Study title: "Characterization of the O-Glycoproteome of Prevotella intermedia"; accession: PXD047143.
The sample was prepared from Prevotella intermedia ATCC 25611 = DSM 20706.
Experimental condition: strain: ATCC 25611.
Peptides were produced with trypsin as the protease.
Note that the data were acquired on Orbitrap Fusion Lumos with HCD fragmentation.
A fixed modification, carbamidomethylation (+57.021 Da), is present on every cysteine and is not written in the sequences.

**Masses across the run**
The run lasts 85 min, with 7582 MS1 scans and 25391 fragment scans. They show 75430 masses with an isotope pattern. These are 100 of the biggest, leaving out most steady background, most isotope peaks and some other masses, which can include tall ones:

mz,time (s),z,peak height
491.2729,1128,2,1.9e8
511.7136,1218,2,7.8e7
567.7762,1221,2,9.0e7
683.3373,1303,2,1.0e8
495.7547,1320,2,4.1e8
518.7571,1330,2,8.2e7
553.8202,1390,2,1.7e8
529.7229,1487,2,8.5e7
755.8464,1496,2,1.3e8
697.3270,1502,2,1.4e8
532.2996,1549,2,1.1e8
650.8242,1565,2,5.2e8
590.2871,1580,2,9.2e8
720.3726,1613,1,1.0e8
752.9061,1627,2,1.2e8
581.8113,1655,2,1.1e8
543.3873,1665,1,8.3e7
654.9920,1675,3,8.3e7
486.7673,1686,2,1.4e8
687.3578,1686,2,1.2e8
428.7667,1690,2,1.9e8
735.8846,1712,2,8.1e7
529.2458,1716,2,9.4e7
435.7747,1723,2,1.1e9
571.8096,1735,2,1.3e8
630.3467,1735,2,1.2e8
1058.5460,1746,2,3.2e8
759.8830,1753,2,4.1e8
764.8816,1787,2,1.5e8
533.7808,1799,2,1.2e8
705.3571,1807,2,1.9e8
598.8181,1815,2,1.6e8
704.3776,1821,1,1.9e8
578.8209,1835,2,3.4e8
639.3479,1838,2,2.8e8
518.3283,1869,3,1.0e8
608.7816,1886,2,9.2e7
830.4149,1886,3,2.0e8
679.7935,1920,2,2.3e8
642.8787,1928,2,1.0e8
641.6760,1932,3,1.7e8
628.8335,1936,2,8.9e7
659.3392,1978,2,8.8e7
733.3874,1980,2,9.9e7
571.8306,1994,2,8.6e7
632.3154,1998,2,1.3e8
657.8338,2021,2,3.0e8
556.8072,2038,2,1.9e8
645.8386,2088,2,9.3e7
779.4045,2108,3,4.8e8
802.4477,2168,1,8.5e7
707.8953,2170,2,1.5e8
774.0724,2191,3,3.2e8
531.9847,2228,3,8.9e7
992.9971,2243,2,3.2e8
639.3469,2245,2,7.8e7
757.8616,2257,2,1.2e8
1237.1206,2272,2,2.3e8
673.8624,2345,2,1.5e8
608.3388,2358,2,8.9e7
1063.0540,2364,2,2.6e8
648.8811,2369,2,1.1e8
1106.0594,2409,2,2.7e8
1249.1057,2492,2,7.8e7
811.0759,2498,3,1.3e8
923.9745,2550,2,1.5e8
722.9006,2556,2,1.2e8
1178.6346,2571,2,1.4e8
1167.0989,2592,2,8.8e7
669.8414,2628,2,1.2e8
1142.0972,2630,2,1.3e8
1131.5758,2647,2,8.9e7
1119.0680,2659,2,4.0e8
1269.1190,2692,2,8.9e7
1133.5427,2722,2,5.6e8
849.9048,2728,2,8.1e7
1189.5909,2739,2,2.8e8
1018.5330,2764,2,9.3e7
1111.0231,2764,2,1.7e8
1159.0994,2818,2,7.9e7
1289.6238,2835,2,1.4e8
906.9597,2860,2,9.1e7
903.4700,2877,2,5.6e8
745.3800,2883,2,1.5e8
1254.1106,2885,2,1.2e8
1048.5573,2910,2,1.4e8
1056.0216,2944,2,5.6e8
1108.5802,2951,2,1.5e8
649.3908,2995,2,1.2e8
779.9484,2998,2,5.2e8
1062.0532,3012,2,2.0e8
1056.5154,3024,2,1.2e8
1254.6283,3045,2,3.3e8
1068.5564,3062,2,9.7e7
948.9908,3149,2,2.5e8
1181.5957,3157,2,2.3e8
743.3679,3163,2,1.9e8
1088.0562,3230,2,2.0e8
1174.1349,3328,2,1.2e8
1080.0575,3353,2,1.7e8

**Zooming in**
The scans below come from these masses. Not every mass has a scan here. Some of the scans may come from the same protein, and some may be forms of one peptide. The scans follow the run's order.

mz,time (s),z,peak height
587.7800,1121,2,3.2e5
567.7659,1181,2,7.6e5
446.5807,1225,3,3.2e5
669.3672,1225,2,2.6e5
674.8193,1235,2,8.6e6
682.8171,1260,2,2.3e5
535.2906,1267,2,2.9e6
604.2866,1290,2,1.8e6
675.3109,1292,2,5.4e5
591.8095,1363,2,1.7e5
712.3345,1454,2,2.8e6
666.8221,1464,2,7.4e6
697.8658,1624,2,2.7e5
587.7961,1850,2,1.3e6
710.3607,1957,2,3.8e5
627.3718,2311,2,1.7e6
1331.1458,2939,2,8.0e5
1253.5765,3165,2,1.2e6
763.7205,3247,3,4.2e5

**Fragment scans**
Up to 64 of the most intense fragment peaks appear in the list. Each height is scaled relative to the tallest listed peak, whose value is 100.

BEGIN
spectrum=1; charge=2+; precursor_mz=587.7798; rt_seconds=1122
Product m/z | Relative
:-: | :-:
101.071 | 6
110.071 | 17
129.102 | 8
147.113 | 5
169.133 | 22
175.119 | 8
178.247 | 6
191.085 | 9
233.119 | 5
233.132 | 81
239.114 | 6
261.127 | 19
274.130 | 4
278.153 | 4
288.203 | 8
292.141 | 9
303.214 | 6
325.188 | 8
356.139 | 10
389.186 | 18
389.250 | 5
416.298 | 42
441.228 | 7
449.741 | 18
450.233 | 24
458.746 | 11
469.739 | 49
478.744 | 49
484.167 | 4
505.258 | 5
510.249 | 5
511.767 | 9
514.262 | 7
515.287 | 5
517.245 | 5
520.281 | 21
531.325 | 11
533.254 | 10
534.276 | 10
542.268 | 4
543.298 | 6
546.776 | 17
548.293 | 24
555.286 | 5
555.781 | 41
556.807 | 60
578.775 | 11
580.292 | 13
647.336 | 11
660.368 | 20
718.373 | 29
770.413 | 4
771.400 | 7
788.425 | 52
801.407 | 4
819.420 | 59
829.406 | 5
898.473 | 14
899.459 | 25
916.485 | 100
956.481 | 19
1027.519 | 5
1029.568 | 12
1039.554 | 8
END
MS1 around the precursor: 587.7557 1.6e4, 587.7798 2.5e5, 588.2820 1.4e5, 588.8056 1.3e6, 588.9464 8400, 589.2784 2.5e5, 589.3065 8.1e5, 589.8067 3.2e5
Assigned peaks: 175.119 is y1+; 389.250 is y3+; 647.336 is y5+; 718.373 is y6+; 819.420 is y7+; 956.481 is y8+; 478.744 is y8++; 1027.519 is y9+; 514.262 is y9++; 356.139 is b3+; 801.407 is y7-H2O+; 469.739 is y8-H2O++; 505.258 is y9-H2O++; 292.141 is b3-CH4SO+; 191.085 is a2+; 555.781 is precursor-CH4SO++; 578.775 is precursor-H2O++; 110.071 is imm H
Peptide: M(+15.99)AHTAEEITR
Conf.: 99%

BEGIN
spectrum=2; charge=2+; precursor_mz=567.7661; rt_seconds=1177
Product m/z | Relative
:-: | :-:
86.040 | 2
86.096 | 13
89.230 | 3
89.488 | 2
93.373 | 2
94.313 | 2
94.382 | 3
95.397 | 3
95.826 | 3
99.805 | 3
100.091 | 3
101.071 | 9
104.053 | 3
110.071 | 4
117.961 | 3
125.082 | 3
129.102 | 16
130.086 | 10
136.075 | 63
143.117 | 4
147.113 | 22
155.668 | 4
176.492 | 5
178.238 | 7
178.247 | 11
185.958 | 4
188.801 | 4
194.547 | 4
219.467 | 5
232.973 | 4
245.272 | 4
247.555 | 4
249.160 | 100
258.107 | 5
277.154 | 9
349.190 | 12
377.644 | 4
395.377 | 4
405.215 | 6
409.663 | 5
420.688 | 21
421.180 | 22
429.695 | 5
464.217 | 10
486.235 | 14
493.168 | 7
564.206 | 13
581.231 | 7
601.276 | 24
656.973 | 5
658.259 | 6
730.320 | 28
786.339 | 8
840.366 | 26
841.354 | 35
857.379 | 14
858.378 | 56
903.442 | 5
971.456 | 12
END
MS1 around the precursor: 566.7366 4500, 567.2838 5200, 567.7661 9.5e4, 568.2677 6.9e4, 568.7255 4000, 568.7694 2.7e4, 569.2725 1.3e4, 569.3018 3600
Assigned peaks: 147.113 is y1+; 349.190 is y3+; 464.217 is y4+; 601.276 is y5+; 730.320 is y6+; 858.378 is y7+; 429.695 is y7++; 971.456 is y8+; 486.235 is y8++; 277.154 is b2+; 405.215 is b3+; 786.339 is b6+; 857.379 is b7+; 129.102 is y1-H2O+; 130.086 is y1-NH3+; 841.354 is y7-NH3+; 421.180 is y7-NH3++; 249.160 is a2+; 258.107 is internal-QE; 86.096 is imm L/I; 101.071 is imm Q; 104.053 is imm M; 110.071 is imm H; 136.075 is imm Y
Peptide: YIQEHDAMK
Conf.: 99%

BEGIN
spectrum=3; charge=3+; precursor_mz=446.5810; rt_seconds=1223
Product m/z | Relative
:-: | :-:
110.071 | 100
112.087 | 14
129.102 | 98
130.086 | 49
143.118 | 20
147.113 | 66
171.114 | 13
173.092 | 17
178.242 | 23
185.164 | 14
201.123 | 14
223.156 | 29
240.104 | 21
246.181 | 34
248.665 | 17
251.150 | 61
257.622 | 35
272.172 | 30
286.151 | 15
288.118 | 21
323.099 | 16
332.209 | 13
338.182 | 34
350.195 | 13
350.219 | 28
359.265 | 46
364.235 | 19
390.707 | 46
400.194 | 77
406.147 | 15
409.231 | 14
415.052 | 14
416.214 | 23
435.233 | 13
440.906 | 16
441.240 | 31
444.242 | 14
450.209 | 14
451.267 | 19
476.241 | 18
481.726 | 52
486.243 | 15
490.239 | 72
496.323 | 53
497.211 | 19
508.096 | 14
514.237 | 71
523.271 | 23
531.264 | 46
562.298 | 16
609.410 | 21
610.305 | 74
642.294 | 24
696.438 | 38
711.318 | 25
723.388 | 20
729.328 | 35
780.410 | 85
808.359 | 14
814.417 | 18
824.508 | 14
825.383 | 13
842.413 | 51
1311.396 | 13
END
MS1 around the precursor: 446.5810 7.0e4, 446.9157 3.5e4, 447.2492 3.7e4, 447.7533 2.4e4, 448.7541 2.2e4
Assigned peaks: 147.113 is y1+; 246.181 is y2+; 359.265 is y3+; 496.323 is y4+; 248.665 is y4++; 609.410 is y5+; 696.438 is y6+; 286.151 is b2+; 400.194 is b3+; 514.237 is b4+; 257.622 is b4++; 642.294 is b5+; 729.328 is b6+; 842.413 is b7+; 490.239 is b8++; 129.102 is y1-H2O+; 130.086 is y1-NH3+; 497.211 is b4-NH3+; 711.318 is b6-H2O+; 825.383 is b7-NH3+; 481.726 is b8-NH3++; 486.243 is a4+; 814.417 is a7+; 440.906 is precursor-NH3+++; 201.123 is internal-SI; 223.156 is internal-IH-CO; 251.150 is internal-IH; 338.182 is internal-SIH; 350.219 is internal-HIV; 364.235 is internal-IHI; 451.267 is internal-SIHI; 110.071 is imm H; 112.087 is imm R-NH3
Peptide: RENNQSIHIVK
Conf.: 99%

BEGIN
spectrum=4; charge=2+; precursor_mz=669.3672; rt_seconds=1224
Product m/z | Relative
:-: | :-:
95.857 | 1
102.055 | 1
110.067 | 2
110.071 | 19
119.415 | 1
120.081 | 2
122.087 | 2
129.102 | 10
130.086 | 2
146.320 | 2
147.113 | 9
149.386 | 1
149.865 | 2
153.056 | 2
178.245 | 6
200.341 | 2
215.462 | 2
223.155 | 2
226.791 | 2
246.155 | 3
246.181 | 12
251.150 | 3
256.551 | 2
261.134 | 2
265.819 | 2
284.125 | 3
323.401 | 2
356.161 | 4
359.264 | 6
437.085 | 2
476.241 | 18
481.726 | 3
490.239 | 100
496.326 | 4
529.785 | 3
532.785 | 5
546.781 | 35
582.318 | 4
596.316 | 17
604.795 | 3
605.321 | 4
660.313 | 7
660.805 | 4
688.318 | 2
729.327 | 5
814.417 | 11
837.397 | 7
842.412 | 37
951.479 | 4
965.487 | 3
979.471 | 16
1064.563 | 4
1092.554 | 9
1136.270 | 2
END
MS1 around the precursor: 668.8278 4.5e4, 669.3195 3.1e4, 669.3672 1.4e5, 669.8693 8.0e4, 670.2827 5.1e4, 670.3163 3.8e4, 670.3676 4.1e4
The same neutral mass as scan 3, at another charge and at about the same time. Shared peaks include that scan's b6+, b7+, b8++, y1+, y2+, y3+ and y4+.
Assigned peaks: 147.113 is y1+; 246.181 is y2+; 359.264 is y3+; 496.326 is y4+; 729.327 is b6+; 842.412 is b7+; 979.471 is b8+; 490.239 is b8++; 1092.554 is b9+; 546.781 is b9++; 596.316 is b10++; 129.102 is y1-H2O+; 130.086 is y1-NH3+; 356.161 is b6-H2O++; 481.726 is b8-NH3++; 814.417 is a7+; 951.479 is a8+; 1064.563 is a9+; 223.155 is internal-IH-CO; 251.150 is internal-IH; 102.055 is imm E; 110.071 is imm H
Peptide: RENNQSIHIVK
Conf.: 99%

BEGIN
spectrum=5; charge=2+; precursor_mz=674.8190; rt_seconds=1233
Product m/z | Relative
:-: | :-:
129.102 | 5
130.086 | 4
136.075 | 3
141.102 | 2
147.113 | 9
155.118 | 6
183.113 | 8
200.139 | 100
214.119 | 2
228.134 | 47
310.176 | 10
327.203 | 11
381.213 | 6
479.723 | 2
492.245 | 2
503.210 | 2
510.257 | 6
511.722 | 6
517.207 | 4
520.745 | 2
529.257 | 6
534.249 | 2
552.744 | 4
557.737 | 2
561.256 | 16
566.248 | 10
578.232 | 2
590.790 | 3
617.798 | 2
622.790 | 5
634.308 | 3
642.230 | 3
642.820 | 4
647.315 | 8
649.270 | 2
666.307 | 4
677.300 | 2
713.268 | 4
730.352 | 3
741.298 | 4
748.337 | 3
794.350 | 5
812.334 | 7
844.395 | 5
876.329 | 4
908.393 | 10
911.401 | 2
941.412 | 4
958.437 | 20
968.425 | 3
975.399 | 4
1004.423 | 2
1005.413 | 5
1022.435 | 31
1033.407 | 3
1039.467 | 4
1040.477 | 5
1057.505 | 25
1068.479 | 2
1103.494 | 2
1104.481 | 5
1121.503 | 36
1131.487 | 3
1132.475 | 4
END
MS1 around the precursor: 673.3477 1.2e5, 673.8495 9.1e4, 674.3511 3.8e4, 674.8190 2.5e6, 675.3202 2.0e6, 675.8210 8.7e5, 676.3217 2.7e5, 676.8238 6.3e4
Assigned peaks: 147.113 is y1+; 310.176 is y2+; 381.213 is y3+; 510.257 is y4+; 647.315 is y5+; 794.350 is y6+; 908.393 is y7+; 1022.435 is y8+; 511.722 is y8++; 1121.503 is y9+; 561.256 is y9++; 617.798 is y10++; 228.134 is b2+; 327.203 is b3+; 968.425 is b8+; 1039.467 is b9+; 129.102 is y1-H2O+; 130.086 is y1-NH3+; 492.245 is y4-H2O+; 730.352 is y6-CH4SO+; 844.395 is y7-CH4SO+; 958.437 is y8-CH4SO+; 1004.423 is y8-H2O+; 1005.413 is y8-NH3+; 479.723 is y8-CH4SO++; 503.210 is y8-NH3++; 1057.505 is y9-CH4SO+; 1103.494 is y9-H2O+; 1104.481 is y9-NH3+; 529.257 is y9-CH4SO++; 552.744 is y9-NH3++; 200.139 is a2+; 642.820 is precursor-CH4SO++; 666.307 is precursor-NH3++; 214.119 is internal-VN; 136.075 is imm Y; 1040.477 is b9+ isotope
Peptide: NIVNNM(+15.99)HEAYK
Conf.: 99%

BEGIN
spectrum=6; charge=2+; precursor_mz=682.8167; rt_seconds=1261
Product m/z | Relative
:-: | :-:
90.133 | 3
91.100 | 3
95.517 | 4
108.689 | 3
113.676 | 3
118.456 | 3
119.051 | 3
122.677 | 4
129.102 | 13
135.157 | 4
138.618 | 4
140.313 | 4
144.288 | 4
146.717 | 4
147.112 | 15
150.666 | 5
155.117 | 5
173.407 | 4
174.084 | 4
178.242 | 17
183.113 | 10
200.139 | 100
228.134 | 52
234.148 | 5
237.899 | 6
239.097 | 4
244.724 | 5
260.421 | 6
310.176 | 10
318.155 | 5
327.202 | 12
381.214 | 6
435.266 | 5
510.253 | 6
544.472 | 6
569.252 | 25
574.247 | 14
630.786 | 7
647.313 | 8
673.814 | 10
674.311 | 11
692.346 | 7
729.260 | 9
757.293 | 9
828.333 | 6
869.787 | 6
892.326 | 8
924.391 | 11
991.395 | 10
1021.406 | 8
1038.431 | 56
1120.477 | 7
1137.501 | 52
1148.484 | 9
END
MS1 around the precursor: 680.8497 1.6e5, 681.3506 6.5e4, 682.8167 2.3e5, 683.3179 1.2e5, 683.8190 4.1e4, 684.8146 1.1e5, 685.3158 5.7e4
Compared with scan 5, the neutral mass is about 16.00 Da heavier. Shared peaks include scan 5's b2+, b3+, y1+, y2+, y3+, y4+ and y5+. Shifted by that mass, divided by the ion's charge: scan 5's y7+ to 924.391, y8+ to 1038.431, y9+ to 1137.501, y9++ to 569.252.
Assigned peaks: 147.112 is y1+; 310.176 is y2+; 381.214 is y3+; 510.253 is y4+; 647.313 is y5+; 924.391 is y7+; 1038.431 is y8+; 1137.501 is y9+; 569.252 is y9++; 228.134 is b2+; 327.202 is b3+; 129.102 is y1-H2O+; 1021.406 is y8-NH3+; 1120.477 is y9-NH3+; 200.139 is a2+; 673.814 is precursor-H2O++; 674.311 is precursor-H2O++ isotope
Peptide: NIVNNM(+31.99)HEAYK
Conf.: 90%

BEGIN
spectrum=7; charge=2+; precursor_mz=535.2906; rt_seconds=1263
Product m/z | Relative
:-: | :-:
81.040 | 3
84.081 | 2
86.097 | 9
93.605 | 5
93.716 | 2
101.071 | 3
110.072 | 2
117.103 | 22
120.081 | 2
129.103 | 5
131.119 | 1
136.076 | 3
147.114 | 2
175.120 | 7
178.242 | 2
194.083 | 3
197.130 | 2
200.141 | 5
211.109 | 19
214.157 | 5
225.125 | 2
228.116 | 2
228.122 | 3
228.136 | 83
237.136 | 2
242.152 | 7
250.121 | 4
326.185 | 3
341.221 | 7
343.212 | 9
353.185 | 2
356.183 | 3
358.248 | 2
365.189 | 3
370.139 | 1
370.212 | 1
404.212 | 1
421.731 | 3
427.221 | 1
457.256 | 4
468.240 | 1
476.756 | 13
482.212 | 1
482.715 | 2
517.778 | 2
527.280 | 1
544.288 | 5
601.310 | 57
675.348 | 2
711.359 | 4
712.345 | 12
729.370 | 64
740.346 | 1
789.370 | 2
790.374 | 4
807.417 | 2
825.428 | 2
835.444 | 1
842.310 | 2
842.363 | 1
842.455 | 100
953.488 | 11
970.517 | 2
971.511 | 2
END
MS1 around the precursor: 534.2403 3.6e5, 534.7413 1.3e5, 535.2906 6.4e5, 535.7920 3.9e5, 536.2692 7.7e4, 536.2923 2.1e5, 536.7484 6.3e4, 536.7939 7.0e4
Assigned peaks: 175.120 is y1+; 343.212 is y3+; 457.256 is y4+; 544.288 is y5+; 601.310 is y6+; 729.370 is y7+; 365.189 is y7++; 842.455 is y8+; 421.731 is y8++; 970.517 is y9+; 228.136 is b2+; 341.221 is b3+; 326.185 is y3-NH3+; 711.359 is y7-H2O+; 712.345 is y7-NH3+; 356.183 is y7-H2O++; 825.428 is y8-NH3+; 953.488 is y9-NH3+; 476.756 is y9-H2O++; 211.109 is b2-NH3+; 200.141 is a2+; 214.157 is internal-QI-CO; 242.152 is internal-QI; 370.212 is internal-QIQ; 86.097 is imm L/I; 101.071 is imm Q
Peptide: VQIQGSNPAR
Conf.: 99%

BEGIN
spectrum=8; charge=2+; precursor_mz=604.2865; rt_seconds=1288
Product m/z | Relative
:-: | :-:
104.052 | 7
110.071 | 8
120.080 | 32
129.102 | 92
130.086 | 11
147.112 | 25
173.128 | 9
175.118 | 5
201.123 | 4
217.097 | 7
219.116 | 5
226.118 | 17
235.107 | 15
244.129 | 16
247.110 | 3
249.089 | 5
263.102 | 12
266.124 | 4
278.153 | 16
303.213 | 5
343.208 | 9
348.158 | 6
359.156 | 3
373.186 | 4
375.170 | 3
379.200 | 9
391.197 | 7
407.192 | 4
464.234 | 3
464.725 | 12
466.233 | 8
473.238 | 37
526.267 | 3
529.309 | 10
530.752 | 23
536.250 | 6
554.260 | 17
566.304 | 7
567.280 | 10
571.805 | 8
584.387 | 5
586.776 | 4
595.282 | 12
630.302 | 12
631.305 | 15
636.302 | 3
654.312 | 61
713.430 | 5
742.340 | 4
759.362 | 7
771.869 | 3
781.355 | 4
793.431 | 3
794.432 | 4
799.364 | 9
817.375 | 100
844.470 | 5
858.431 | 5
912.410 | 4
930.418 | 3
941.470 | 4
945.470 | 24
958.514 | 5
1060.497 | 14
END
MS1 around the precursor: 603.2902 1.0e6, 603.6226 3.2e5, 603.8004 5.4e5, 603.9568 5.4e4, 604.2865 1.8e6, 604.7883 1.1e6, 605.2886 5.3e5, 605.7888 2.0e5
Assigned peaks: 147.112 is y1+; 278.153 is y2+; 379.200 is y3+; 466.233 is y4+; 567.280 is y5+; 654.312 is y6+; 817.375 is y7+; 945.470 is y8+; 473.238 is y8++; 1060.497 is y9+; 530.752 is y9++; 263.102 is b2+; 391.197 is b3+; 554.260 is b4+; 742.340 is b6+; 930.418 is b8+; 129.102 is y1-H2O+; 130.086 is y1-NH3+; 636.302 is y6-H2O+; 799.364 is y7-H2O+; 464.234 is y8-H2O++; 464.725 is y8-NH3++; 373.186 is b3-H2O+; 536.250 is b4-H2O+; 912.410 is b8-H2O+; 235.107 is a2+; 526.267 is a4+; 595.282 is precursor-H2O++; 244.129 is internal-DK; 407.192 is internal-DKY; 104.052 is imm M; 120.080 is imm F
Peptide: FDKYSTSTMK
Conf.: 99%

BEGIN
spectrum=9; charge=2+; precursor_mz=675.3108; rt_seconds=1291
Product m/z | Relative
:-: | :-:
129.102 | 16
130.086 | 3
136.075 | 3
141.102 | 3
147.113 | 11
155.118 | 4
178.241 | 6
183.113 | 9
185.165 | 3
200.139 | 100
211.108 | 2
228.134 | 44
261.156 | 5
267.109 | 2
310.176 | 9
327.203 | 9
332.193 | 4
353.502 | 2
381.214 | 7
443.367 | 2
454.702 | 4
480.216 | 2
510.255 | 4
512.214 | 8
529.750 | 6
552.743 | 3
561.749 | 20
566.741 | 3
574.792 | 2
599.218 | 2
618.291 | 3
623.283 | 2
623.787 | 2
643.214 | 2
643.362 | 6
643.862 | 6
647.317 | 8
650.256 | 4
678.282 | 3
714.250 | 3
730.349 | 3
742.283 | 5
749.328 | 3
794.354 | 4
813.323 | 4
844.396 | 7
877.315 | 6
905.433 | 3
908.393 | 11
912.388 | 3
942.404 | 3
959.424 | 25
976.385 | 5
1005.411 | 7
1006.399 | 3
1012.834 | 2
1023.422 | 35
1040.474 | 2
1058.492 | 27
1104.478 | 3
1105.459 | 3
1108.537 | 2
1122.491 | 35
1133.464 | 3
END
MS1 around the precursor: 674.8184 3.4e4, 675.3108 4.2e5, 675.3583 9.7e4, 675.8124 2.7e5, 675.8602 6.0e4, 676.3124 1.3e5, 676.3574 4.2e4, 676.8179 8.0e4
Compared with scan 5, the neutral mass is about 0.98 Da heavier. Shared peaks include that scan's b3+, y1+, y2+, y3+, y4+, y5+, y6+ and y7+. Moved by the same mass, divided by the ion's charge: scan 5's y8+ to 1023.422, y8++ to 512.214, y9+ to 1122.491, y9++ to 561.749, y10++ to 618.291.
Assigned peaks: 147.113 is y1+; 310.176 is y2+; 381.214 is y3+; 510.255 is y4+; 647.317 is y5+; 794.354 is y6+; 908.393 is y7+; 454.702 is y7++; 1023.422 is y8+; 512.214 is y8++; 1122.491 is y9+; 561.749 is y9++; 618.291 is y10++; 228.134 is b2+; 327.203 is b3+; 129.102 is y1-H2O+; 130.086 is y1-NH3+; 730.349 is y6-CH4SO+; 844.396 is y7-CH4SO+; 959.424 is y8-CH4SO+; 1005.411 is y8-H2O+; 1006.399 is y8-NH3+; 480.216 is y8-CH4SO++; 1058.492 is y9-CH4SO+; 1104.478 is y9-H2O+; 1105.459 is y9-NH3+; 529.750 is y9-CH4SO++; 552.743 is y9-H2O++; 211.108 is b2-NH3+; 200.139 is a2+; 267.109 is internal-HE; 136.075 is imm Y
Peptide: NIVN(+0.98)NM(+15.99)HEAYK
Conf.: 98%

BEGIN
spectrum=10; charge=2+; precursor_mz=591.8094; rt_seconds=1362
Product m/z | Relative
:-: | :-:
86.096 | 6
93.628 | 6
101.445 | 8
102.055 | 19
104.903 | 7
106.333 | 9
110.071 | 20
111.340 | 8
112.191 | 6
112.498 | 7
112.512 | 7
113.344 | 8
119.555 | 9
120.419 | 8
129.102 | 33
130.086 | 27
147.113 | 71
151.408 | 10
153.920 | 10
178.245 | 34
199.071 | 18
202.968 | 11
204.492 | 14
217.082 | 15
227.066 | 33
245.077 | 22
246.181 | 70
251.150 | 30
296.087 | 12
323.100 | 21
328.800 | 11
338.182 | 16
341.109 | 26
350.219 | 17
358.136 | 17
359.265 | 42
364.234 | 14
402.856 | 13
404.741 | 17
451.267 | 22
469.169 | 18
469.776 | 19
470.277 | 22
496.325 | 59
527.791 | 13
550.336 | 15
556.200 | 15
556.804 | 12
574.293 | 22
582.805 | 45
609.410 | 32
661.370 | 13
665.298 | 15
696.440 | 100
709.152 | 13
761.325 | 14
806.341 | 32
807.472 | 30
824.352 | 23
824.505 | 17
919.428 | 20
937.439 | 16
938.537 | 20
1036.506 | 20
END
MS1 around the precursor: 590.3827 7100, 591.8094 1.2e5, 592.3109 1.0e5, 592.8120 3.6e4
Against scan 4, the neutral mass is about 155.12 Da lighter. The peaks in common include scan 4's y1+, y2+, y3+ and y4+. Moved by the same mass: scan 4's b8+ to 824.352 (b7+ here), b9+ to 937.439 (b8+ here).
Assigned peaks: 147.113 is y1+; 246.181 is y2+; 359.265 is y3+; 496.325 is y4+; 609.410 is y5+; 696.440 is y6+; 824.505 is y7+; 938.537 is y8+; 469.776 is y8++; 245.077 is b2+; 824.352 is b7+; 937.439 is b8+; 1036.506 is b9+; 129.102 is y1-H2O+; 130.086 is y1-NH3+; 807.472 is y7-NH3+; 227.066 is b2-H2O+; 341.109 is b3-H2O+; 469.169 is b4-H2O+; 556.200 is b5-H2O+; 806.341 is b7-H2O+; 919.428 is b8-H2O+; 102.055 is a1+; 217.082 is a2+; 582.805 is precursor-H2O++; 251.150 is internal-IH; 338.182 is internal-SIH; 350.219 is internal-HIV; 358.136 is internal-N(+0.98)NQ; 364.234 is internal-IHI; 451.267 is internal-SIHI; 86.096 is imm L/I; 110.071 is imm H; 470.277 is y8++ isotope
Peptide: EN(+0.98)NQSIHIVK
Conf.: 98%

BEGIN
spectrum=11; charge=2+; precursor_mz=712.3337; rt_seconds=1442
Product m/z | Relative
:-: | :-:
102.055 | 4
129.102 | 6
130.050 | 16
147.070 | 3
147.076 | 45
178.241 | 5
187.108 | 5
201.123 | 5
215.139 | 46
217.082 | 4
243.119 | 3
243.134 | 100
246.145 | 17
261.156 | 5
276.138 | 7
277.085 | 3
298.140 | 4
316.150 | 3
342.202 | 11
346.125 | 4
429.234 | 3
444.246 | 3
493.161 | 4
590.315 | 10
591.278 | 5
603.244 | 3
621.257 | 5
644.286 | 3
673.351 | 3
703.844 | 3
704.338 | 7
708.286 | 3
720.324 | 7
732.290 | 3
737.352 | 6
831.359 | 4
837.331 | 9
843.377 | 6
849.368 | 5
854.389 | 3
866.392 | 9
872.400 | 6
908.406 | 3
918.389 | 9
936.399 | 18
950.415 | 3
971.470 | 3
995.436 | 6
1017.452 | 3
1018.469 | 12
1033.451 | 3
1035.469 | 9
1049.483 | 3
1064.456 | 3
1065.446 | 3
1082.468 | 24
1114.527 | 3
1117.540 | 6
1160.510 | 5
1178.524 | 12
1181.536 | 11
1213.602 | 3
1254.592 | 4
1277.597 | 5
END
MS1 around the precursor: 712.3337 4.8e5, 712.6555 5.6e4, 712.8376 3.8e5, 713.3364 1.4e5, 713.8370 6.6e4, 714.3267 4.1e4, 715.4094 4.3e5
Assigned peaks: 147.076 is y1+; 246.145 is y2+; 590.315 is y5+; 737.352 is y6+; 866.392 is y7+; 995.436 is y8+; 1082.468 is y9+; 1181.536 is y10+; 243.134 is b2+; 342.202 is b3+; 429.234 is b4+; 1049.483 is b9+; 1178.524 is b10+; 1277.597 is b11+; 130.050 is y1-NH3+; 673.351 is y6-CH4SO+; 720.324 is y6-NH3+; 849.368 is y7-NH3+; 1018.469 is y9-CH4SO+; 1064.456 is y9-H2O+; 1065.446 is y9-NH3+; 1117.540 is y10-CH4SO+; 1114.527 is b10-CH4SO+; 1160.510 is b10-H2O+; 1213.602 is b11-CH4SO+; 215.139 is a2+; 187.108 is internal-VS; 217.082 is internal-SE; 276.138 is internal-M(+15.99)K; 277.085 is internal-EM(+15.99); 298.140 is internal-EVS-H2O; 316.150 is internal-EVS; 346.125 is internal-SEE; 444.246 is internal-KSEV; 493.161 is internal-SEEM(+15.99); 102.055 is imm E
Peptide: IEVSEEM(+15.99)KSEVQ
Conf.: 99%

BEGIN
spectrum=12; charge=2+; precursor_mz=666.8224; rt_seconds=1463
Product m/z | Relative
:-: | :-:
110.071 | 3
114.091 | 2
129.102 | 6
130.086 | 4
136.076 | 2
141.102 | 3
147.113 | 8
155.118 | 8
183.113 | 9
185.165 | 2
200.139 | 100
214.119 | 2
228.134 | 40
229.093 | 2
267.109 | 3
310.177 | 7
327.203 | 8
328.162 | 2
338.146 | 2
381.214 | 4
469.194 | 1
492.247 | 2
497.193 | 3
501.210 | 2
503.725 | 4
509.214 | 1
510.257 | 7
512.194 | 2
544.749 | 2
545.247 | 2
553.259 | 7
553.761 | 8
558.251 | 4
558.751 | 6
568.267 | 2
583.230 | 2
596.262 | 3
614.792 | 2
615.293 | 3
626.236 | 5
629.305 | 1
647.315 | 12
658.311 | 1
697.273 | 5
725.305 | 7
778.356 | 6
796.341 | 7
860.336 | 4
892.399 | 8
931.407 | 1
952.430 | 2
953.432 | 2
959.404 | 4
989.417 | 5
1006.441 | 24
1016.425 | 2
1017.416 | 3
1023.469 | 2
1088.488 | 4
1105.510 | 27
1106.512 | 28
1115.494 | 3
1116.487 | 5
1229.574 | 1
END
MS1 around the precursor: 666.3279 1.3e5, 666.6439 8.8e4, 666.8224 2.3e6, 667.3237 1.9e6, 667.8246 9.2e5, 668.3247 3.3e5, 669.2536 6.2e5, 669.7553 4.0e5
Relative to scan 5, the neutral mass is about 15.99 Da lighter. The peaks in common include scan 5's b2+, b3+, y1+, y2+, y3+, y4+ and y5+. Shifted by that mass: scan 5's b8+ to 952.430, b9+ to 1023.469, y6+ to 778.356, y7+ to 892.399, y8+ to 1006.441.
Assigned peaks: 147.113 is y1+; 310.177 is y2+; 381.214 is y3+; 510.257 is y4+; 647.315 is y5+; 778.356 is y6+; 892.399 is y7+; 1006.441 is y8+; 503.725 is y8++; 1105.510 is y9+; 553.259 is y9++; 228.134 is b2+; 327.203 is b3+; 952.430 is b8+; 1023.469 is b9+; 129.102 is y1-H2O+; 130.086 is y1-NH3+; 492.247 is y4-H2O+; 629.305 is y5-H2O+; 989.417 is y8-NH3+; 1088.488 is y9-NH3+; 544.749 is y9-NH3++; 200.139 is a2+; 658.311 is precursor-NH3++; 214.119 is internal-VN; 229.093 is internal-NN; 267.109 is internal-HE; 328.162 is internal-VNN; 338.146 is internal-HEA; 497.193 is internal-NNMH; 501.210 is internal-HEAY; 512.194 is internal-NMHE; 110.071 is imm H; 136.076 is imm Y; 545.247 is y9-NH3++ isotope; 553.761 is y9++ isotope; 953.432 is b8+ isotope; 1106.512 is y9+ isotope
Peptide: NIVNNMHEAYK
Conf.: 99%

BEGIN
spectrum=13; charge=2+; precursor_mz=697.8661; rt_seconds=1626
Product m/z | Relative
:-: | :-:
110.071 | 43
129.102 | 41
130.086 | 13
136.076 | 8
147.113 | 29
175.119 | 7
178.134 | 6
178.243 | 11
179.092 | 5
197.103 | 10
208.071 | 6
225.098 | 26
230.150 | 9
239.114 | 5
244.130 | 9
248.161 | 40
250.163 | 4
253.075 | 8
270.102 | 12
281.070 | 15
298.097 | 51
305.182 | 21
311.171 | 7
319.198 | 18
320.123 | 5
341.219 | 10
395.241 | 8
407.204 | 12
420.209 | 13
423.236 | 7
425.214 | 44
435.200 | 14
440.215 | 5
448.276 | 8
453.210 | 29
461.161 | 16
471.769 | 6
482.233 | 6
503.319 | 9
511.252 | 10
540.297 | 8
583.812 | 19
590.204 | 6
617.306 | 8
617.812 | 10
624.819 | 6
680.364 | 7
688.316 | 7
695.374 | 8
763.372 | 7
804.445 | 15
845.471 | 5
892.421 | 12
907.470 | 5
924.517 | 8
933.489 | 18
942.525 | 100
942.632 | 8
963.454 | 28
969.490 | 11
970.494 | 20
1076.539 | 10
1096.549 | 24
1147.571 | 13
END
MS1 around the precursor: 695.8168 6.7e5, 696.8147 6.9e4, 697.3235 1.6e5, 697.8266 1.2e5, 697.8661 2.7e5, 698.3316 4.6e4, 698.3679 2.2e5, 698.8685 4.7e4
Assigned peaks: 147.113 is y1+; 248.161 is y2+; 319.198 is y3+; 503.319 is y5+; 845.471 is y8+; 423.236 is y8++; 942.525 is y9+; 471.769 is y9++; 540.297 is y10++; 583.812 is y11++; 453.210 is b4+; 763.372 is b7+; 892.421 is b8+; 963.454 is b9+; 482.233 is b9++; 1076.539 is b10+; 1147.571 is b11+; 624.819 is b12++; 129.102 is y1-H2O+; 130.086 is y1-NH3+; 230.150 is y2-H2O+; 924.517 is y9-H2O+; 435.200 is b4-H2O+; 425.214 is a4+; 197.103 is internal-SH-CO; 225.098 is internal-SH; 311.171 is internal-PNV; 440.215 is internal-PNVE; 511.252 is internal-PNVEA; 110.071 is imm H
Peptide: LDSHPNVEALATK
Conf.: 99%
Probable co-eluting peptide: CHYEGTLIDGTK/2 at m/z 697.32, with 298.097 is b2+; 305.182 is y3+; 420.209 is y4+; 461.161 is b3+; 590.204 is b4+; 804.445 is y8+; 933.489 is y9+; 1096.549 is y10+

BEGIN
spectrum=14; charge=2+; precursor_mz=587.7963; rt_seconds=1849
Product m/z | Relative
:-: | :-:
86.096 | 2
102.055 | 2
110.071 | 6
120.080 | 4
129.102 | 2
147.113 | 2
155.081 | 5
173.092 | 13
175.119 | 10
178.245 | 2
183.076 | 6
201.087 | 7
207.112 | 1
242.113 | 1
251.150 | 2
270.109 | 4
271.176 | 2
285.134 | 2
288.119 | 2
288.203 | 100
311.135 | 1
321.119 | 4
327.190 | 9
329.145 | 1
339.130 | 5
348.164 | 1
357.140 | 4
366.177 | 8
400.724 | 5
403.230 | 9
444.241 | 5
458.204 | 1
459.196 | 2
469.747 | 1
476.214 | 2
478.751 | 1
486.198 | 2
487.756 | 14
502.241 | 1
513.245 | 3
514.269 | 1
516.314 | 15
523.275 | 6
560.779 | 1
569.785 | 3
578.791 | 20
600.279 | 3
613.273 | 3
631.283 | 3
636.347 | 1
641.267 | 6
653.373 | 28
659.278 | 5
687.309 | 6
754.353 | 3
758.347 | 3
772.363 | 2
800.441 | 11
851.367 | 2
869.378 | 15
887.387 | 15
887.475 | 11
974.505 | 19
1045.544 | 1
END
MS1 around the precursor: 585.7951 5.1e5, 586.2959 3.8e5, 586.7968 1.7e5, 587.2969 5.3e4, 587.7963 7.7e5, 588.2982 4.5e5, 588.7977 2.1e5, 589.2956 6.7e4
Assigned peaks: 175.119 is y1+; 288.203 is y2+; 403.230 is y3+; 516.314 is y4+; 653.373 is y5+; 327.190 is y5++; 800.441 is y6+; 400.724 is y6++; 887.475 is y7+; 444.241 is y7++; 974.505 is y8+; 487.756 is y8++; 1045.544 is y9+; 523.275 is y9++; 201.087 is b2+; 288.119 is b3+; 659.278 is b6+; 772.363 is b7+; 887.387 is b8+; 271.176 is y2-NH3+; 636.347 is y5-NH3+; 478.751 is y8-H2O++; 514.269 is y9-H2O++; 183.076 is b2-H2O+; 270.109 is b3-H2O+; 357.140 is b4-H2O+; 641.267 is b6-H2O+; 754.353 is b7-H2O+; 869.378 is b8-H2O+; 102.055 is a1+; 173.092 is a2+; 631.283 is a6+; 578.791 is precursor-H2O++; 251.150 is internal-HL; 285.134 is internal-FH; 366.177 is internal-HLD; 459.196 is internal-SSFH; 513.245 is internal-FHLD; 86.096 is imm L/I; 110.071 is imm H; 120.080 is imm F
Peptide: EASSFHLDIR
Conf.: 99%

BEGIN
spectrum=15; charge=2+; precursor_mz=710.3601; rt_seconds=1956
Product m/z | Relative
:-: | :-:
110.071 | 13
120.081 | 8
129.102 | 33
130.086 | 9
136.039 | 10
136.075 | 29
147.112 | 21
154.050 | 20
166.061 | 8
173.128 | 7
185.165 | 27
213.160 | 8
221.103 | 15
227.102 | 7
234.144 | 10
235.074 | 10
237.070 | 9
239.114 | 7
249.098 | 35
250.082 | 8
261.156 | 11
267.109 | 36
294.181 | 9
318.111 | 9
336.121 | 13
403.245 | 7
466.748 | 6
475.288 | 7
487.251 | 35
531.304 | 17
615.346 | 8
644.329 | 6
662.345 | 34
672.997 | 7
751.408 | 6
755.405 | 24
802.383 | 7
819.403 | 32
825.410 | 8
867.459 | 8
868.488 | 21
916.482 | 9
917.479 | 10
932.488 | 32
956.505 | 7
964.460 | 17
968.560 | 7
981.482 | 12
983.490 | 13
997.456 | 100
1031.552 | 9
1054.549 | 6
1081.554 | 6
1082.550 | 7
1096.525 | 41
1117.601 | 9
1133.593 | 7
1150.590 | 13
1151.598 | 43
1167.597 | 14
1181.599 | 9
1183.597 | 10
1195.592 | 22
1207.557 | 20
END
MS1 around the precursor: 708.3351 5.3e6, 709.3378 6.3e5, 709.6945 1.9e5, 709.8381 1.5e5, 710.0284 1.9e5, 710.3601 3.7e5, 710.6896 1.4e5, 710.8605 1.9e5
Assigned peaks: 147.112 is y1+; 964.460 is y9+; 1207.557 is y11+; 213.160 is b2+; 129.102 is y1-H2O+; 130.086 is y1-NH3+; 185.165 is a2+
Peptide: LVGWTNTDTGEVK
Conf.: 60%

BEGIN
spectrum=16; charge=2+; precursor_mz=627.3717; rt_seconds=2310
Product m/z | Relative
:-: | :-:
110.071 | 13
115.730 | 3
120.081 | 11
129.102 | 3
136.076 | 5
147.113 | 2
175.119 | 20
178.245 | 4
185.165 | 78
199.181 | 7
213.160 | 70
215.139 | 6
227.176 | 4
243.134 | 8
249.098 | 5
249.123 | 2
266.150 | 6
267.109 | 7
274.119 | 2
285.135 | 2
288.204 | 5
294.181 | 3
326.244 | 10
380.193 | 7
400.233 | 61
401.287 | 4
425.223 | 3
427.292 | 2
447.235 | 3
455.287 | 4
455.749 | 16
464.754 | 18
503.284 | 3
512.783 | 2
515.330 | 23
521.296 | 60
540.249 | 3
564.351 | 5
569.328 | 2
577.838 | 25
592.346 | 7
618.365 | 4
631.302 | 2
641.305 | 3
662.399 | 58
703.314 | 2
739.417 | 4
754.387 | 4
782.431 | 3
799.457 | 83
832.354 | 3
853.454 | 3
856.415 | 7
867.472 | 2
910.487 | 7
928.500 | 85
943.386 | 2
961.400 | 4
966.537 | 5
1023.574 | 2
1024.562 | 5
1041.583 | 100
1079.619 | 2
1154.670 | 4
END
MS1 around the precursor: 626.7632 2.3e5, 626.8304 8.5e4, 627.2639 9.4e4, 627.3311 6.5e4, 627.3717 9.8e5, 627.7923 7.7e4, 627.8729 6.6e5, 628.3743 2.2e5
Assigned peaks: 175.119 is y1+; 288.204 is y2+; 401.287 is y3+; 515.330 is y4+; 662.399 is y5+; 799.457 is y6+; 400.233 is y6++; 928.500 is y7+; 464.754 is y7++; 1041.583 is y8+; 521.296 is y8++; 1154.670 is y9+; 577.838 is y9++; 213.160 is b2+; 326.244 is b3+; 455.287 is b4+; 592.346 is b5+; 739.417 is b6+; 853.454 is b7+; 966.537 is b8+; 1079.619 is b9+; 782.431 is y6-NH3+; 910.487 is y7-H2O+; 455.749 is y7-H2O++; 1023.574 is y8-H2O+; 1024.562 is y8-NH3+; 512.783 is y8-NH3++; 569.328 is y9-NH3++; 185.165 is a2+; 427.292 is a4+; 564.351 is a5+; 618.365 is precursor-H2O++; 199.181 is internal-II-CO; 215.139 is internal-IE-CO; 227.176 is internal-II; 243.134 is internal-IE; 249.098 is internal-EH-H2O; 267.109 is internal-EH; 285.135 is internal-HF; 380.193 is internal-IEH; 110.071 is imm H; 120.081 is imm F
Peptide: VIIEHFNLLR
Conf.: 99%
Probable co-eluting peptide: GSFEEYDMFK/2 at m/z 626.76, with 147.113 is y1+; 294.181 is y2+; 425.223 is y3+; 540.249 is y4+; 703.314 is y5+; 832.354 is y6+; 961.400 is y7+

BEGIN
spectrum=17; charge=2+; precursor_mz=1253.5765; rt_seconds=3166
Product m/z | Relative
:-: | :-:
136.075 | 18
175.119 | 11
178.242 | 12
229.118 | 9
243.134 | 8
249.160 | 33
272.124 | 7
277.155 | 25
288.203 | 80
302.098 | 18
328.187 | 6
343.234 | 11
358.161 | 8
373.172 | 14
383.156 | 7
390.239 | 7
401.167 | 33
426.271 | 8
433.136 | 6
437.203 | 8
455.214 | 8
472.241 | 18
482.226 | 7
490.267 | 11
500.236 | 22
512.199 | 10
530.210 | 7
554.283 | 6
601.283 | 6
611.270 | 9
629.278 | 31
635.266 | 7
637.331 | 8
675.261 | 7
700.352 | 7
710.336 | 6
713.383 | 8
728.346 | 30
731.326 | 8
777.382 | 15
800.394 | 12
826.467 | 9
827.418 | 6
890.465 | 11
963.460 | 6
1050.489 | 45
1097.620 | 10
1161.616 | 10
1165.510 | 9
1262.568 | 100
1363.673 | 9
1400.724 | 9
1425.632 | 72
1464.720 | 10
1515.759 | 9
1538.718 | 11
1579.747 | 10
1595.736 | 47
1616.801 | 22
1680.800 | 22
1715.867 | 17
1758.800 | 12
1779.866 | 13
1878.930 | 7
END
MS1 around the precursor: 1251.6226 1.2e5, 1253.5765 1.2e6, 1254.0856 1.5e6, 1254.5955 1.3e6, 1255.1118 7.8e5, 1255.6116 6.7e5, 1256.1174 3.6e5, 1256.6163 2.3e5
Assigned peaks: 175.119 is y1+; 288.203 is y2+; 490.267 is y4+; 637.331 is y5+; 800.394 is y6+; 963.460 is y7+; 1050.489 is y8+; 1165.510 is y9+; 1262.568 is y10+; 1425.632 is y11+; 1538.718 is y12+; 1595.736 is y13+; 1758.800 is y14+; 277.155 is b2+; 390.239 is b3+; 731.326 is b6-NH3+; 249.160 is a2+; 229.118 is internal-DI; 243.134 is internal-LE; 358.161 is internal-LED; 136.075 is imm Y
Peptide: YILEDNYGIYPDSYYFSDIR
Conf.: 99%

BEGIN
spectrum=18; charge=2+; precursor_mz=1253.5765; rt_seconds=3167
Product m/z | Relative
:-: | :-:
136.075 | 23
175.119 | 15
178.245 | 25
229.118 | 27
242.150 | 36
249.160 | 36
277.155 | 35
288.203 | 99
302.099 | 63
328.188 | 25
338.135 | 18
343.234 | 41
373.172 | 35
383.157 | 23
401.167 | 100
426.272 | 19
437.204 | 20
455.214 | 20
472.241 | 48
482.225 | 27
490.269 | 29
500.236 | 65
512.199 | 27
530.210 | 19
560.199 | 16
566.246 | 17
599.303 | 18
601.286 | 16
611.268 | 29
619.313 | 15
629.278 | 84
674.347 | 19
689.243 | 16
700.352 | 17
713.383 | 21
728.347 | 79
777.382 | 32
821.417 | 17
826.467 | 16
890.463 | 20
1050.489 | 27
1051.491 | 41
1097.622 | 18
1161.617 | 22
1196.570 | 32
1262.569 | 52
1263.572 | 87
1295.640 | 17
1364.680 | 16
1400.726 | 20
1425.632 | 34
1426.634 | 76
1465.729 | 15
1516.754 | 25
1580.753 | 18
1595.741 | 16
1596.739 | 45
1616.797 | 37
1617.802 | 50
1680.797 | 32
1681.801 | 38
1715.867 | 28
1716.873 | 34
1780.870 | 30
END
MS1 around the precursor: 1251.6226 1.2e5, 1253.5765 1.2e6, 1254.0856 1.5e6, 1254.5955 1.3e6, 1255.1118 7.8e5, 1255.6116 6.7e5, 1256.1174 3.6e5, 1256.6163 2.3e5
Same precursor as scan 17 and at about the same time. The peaks in common include scan 17's b2+, y1+, y2+, y8+, y10+, y11+ and y13+.
Assigned peaks: 175.119 is y1+; 288.203 is y2+; 1050.489 is y8+; 1262.569 is y10+; 1425.632 is y11+; 1595.741 is y13+; 277.155 is b2+; 249.160 is a2+; 136.075 is imm Y
Peptide: YILEDNYGIYPDSYYFSDIR
Conf.: 90%

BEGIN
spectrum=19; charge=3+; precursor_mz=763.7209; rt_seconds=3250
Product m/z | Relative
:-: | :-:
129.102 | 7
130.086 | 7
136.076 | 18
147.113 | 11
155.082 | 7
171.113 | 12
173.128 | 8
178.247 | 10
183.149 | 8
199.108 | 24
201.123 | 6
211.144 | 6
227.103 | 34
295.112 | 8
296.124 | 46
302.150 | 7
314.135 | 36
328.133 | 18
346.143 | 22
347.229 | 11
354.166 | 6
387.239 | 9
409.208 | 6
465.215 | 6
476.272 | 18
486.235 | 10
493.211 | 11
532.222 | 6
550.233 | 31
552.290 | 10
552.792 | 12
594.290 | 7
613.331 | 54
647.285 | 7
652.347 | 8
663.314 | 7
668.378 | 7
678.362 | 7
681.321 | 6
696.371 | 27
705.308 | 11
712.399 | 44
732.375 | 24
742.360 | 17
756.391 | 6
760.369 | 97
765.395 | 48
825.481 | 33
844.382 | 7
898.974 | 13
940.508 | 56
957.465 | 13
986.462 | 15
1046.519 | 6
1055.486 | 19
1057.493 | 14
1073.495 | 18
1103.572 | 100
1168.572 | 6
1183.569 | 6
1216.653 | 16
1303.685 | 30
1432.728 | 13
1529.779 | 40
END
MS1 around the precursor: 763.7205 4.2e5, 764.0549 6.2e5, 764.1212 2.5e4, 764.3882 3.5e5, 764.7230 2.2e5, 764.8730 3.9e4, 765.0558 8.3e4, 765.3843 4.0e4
Assigned peaks: 147.113 is y1+; 347.229 is y3+; 476.272 is y4+; 613.331 is y5+; 712.399 is y6+; 825.481 is y7+; 940.508 is y8+; 1103.572 is y9+; 552.290 is y9++; 1216.653 is y10+; 1303.685 is y11+; 652.347 is y11++; 1432.728 is y12+; 1529.779 is y13+; 765.395 is y13++; 898.974 is y16++; 199.108 is b2+; 346.143 is b3+; 493.211 is b4+; 550.233 is b5+; 647.285 is b6+; 760.369 is b7+; 986.462 is b9+; 1073.495 is b10+; 129.102 is y1-H2O+; 130.086 is y1-NH3+; 756.391 is y13-H2O++; 328.133 is b3-H2O+; 486.235 is b5-CH4SO+; 532.222 is b5-H2O+; 696.371 is b7-CH4SO+; 742.360 is b7-H2O+; 1055.486 is b10-H2O+; 1168.572 is b11-H2O+; 171.113 is a2+; 465.215 is a4+; 732.375 is a7+; 155.082 is internal-GP; 173.128 is internal-SI-CO; 183.149 is internal-PL-CO; 201.123 is internal-SI; 211.144 is internal-PL; 227.103 is internal-PE; 295.112 is internal-M(+15.99)F; 296.124 is internal-PES-H2O; 302.150 is internal-FGP; 314.135 is internal-PES; 705.308 is internal-PESIYD; 136.076 is imm Y; 552.792 is y9++ isotope
Peptide: PTM(+15.99)FGPLPESIYDIVHESLK
Conf.: 99%

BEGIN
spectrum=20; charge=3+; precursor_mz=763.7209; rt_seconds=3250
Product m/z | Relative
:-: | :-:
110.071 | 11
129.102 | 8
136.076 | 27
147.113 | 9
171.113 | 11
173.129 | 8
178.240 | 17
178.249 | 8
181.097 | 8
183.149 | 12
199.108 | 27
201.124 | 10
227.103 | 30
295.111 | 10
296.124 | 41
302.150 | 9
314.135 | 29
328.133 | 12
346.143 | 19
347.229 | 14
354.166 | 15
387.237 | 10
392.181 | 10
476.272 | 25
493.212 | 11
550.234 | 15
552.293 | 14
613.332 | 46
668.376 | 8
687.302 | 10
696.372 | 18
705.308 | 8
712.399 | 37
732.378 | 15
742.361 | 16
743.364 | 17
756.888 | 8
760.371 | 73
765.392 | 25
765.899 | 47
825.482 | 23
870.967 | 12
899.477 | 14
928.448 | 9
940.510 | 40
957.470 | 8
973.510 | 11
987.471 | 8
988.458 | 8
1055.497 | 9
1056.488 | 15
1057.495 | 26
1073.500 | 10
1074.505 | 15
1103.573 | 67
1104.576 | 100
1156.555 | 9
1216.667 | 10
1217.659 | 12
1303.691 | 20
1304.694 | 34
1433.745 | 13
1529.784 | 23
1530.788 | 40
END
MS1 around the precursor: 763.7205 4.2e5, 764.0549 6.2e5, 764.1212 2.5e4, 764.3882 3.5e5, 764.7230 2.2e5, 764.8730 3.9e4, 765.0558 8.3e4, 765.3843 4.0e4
The same precursor as scan 19 and at about the same time. The peaks in common include scan 19's y7+, y8+, y9+, y9++, y10+, y11+, y13+ and y13++.
Assigned peaks: 147.113 is y1+; 347.229 is y3+; 476.272 is y4+; 613.332 is y5+; 712.399 is y6+; 825.482 is y7+; 940.510 is y8+; 1103.573 is y9+; 552.293 is y9++; 1216.667 is y10+; 1303.691 is y11+; 1529.784 is y13+; 765.392 is y13++; 199.108 is b2+; 346.143 is b3+; 493.212 is b4+; 550.234 is b5+; 760.371 is b7+; 1073.500 is b10+; 129.102 is y1-H2O+; 756.888 is y13-NH3++; 181.097 is b2-H2O+; 328.133 is b3-H2O+; 696.372 is b7-CH4SO+; 742.361 is b7-H2O+; 1055.497 is b10-H2O+; 171.113 is a2+; 732.378 is a7+; 173.129 is internal-SI-CO; 201.124 is internal-SI; 227.103 is internal-PE; 295.111 is internal-M(+15.99)F; 296.124 is internal-PES-H2O; 302.150 is internal-FGP; 314.135 is internal-PES; 392.181 is internal-IYD; 705.308 is internal-PESIYD; 110.071 is imm H; 136.076 is imm Y; 1530.788 is y13+ isotope
Peptide: PTM(+15.99)FGPLPESIYDIVHESLK
Conf.: 99%

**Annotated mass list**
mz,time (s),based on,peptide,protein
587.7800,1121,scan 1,M(+15.99)AHTAEEITR,Lantibiotic ABC transporter (A0A0S3UM08)
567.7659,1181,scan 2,YIQEHDAMK,alaS
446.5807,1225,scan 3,RENNQSIHIVK,alaS
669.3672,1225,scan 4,RENNQSIHIVK,alaS
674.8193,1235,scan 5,NIVNNM(+15.99)HEAYK,LUD domain-containing protein (A0A2G8IBX2)
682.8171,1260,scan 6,NIVNNM(+31.99)HEAYK,LUD domain-containing protein (A0A2G8IBX2)
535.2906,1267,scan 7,VQIQGSNPAR,GLPGLI family protein (A0A2D3LA97)
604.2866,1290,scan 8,FDKYSTSTMK,GLPGLI family protein (A0A2D3LA97)
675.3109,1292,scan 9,NIVN(+0.98)NM(+15.99)HEAYK,LUD domain-containing protein (A0A2G8IBX2)
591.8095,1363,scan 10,EN(+0.98)NQSIHIVK,alaS
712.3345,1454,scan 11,IEVSEEM(+15.99)KSEVQ,GLPGLI family protein (A0A2D3LA97)
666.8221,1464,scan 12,NIVNNMHEAYK,LUD domain-containing protein (A0A2G8IBX2)
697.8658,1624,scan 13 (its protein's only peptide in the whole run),LDSHPNVEALATK,RNA polymerase subunit sigma-70 (A0A2D3N9J9) (rests on one peptide)
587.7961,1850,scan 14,EASSFHLDIR,Lantibiotic ABC transporter (A0A0S3UM08)
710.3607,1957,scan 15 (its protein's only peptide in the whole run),LVGWTNTDTGEVK (uncertain),"Mannose-1-phosphate guanyltransferase (A0A2G9IEI0), if the peptide is right (rests on one peptide)"
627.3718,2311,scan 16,VIIEHFNLLR,Lantibiotic ABC transporter (A0A0S3UM08)
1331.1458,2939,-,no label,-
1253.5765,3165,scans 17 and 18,YILEDNYGIYPDSYYFSDIR,Lantibiotic ABC transporter (A0A0S3UM08)
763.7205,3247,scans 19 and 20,PTM(+15.99)FGPLPESIYDIVHESLK,Lantibiotic ABC transporter (A0A0S3UM08)

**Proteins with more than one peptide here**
- Scans 1, 14, 16, 17, 18, 19 and 20: 5 peptides of Lantibiotic ABC transporter (PIOMA14_II_0013, A0A0S3UM08). These scans cover residues 126-135, 160-169, 191-210 and 214-243 of its 349 residues.
- Scans 2, 3, 4 and 10: 3 peptides of Alanine--tRNA ligase (alaS, A0AAD1BIR5). These scans cover residues 555-565 and 761-769 of its 901 residues.
- Scans 7, 8 and 11: 3 peptides of GLPGLI family protein (CTM62_12250, A0A2D3LA97). These scans cover residues 96-105, 226-235 and 257-268 of its 283 residues.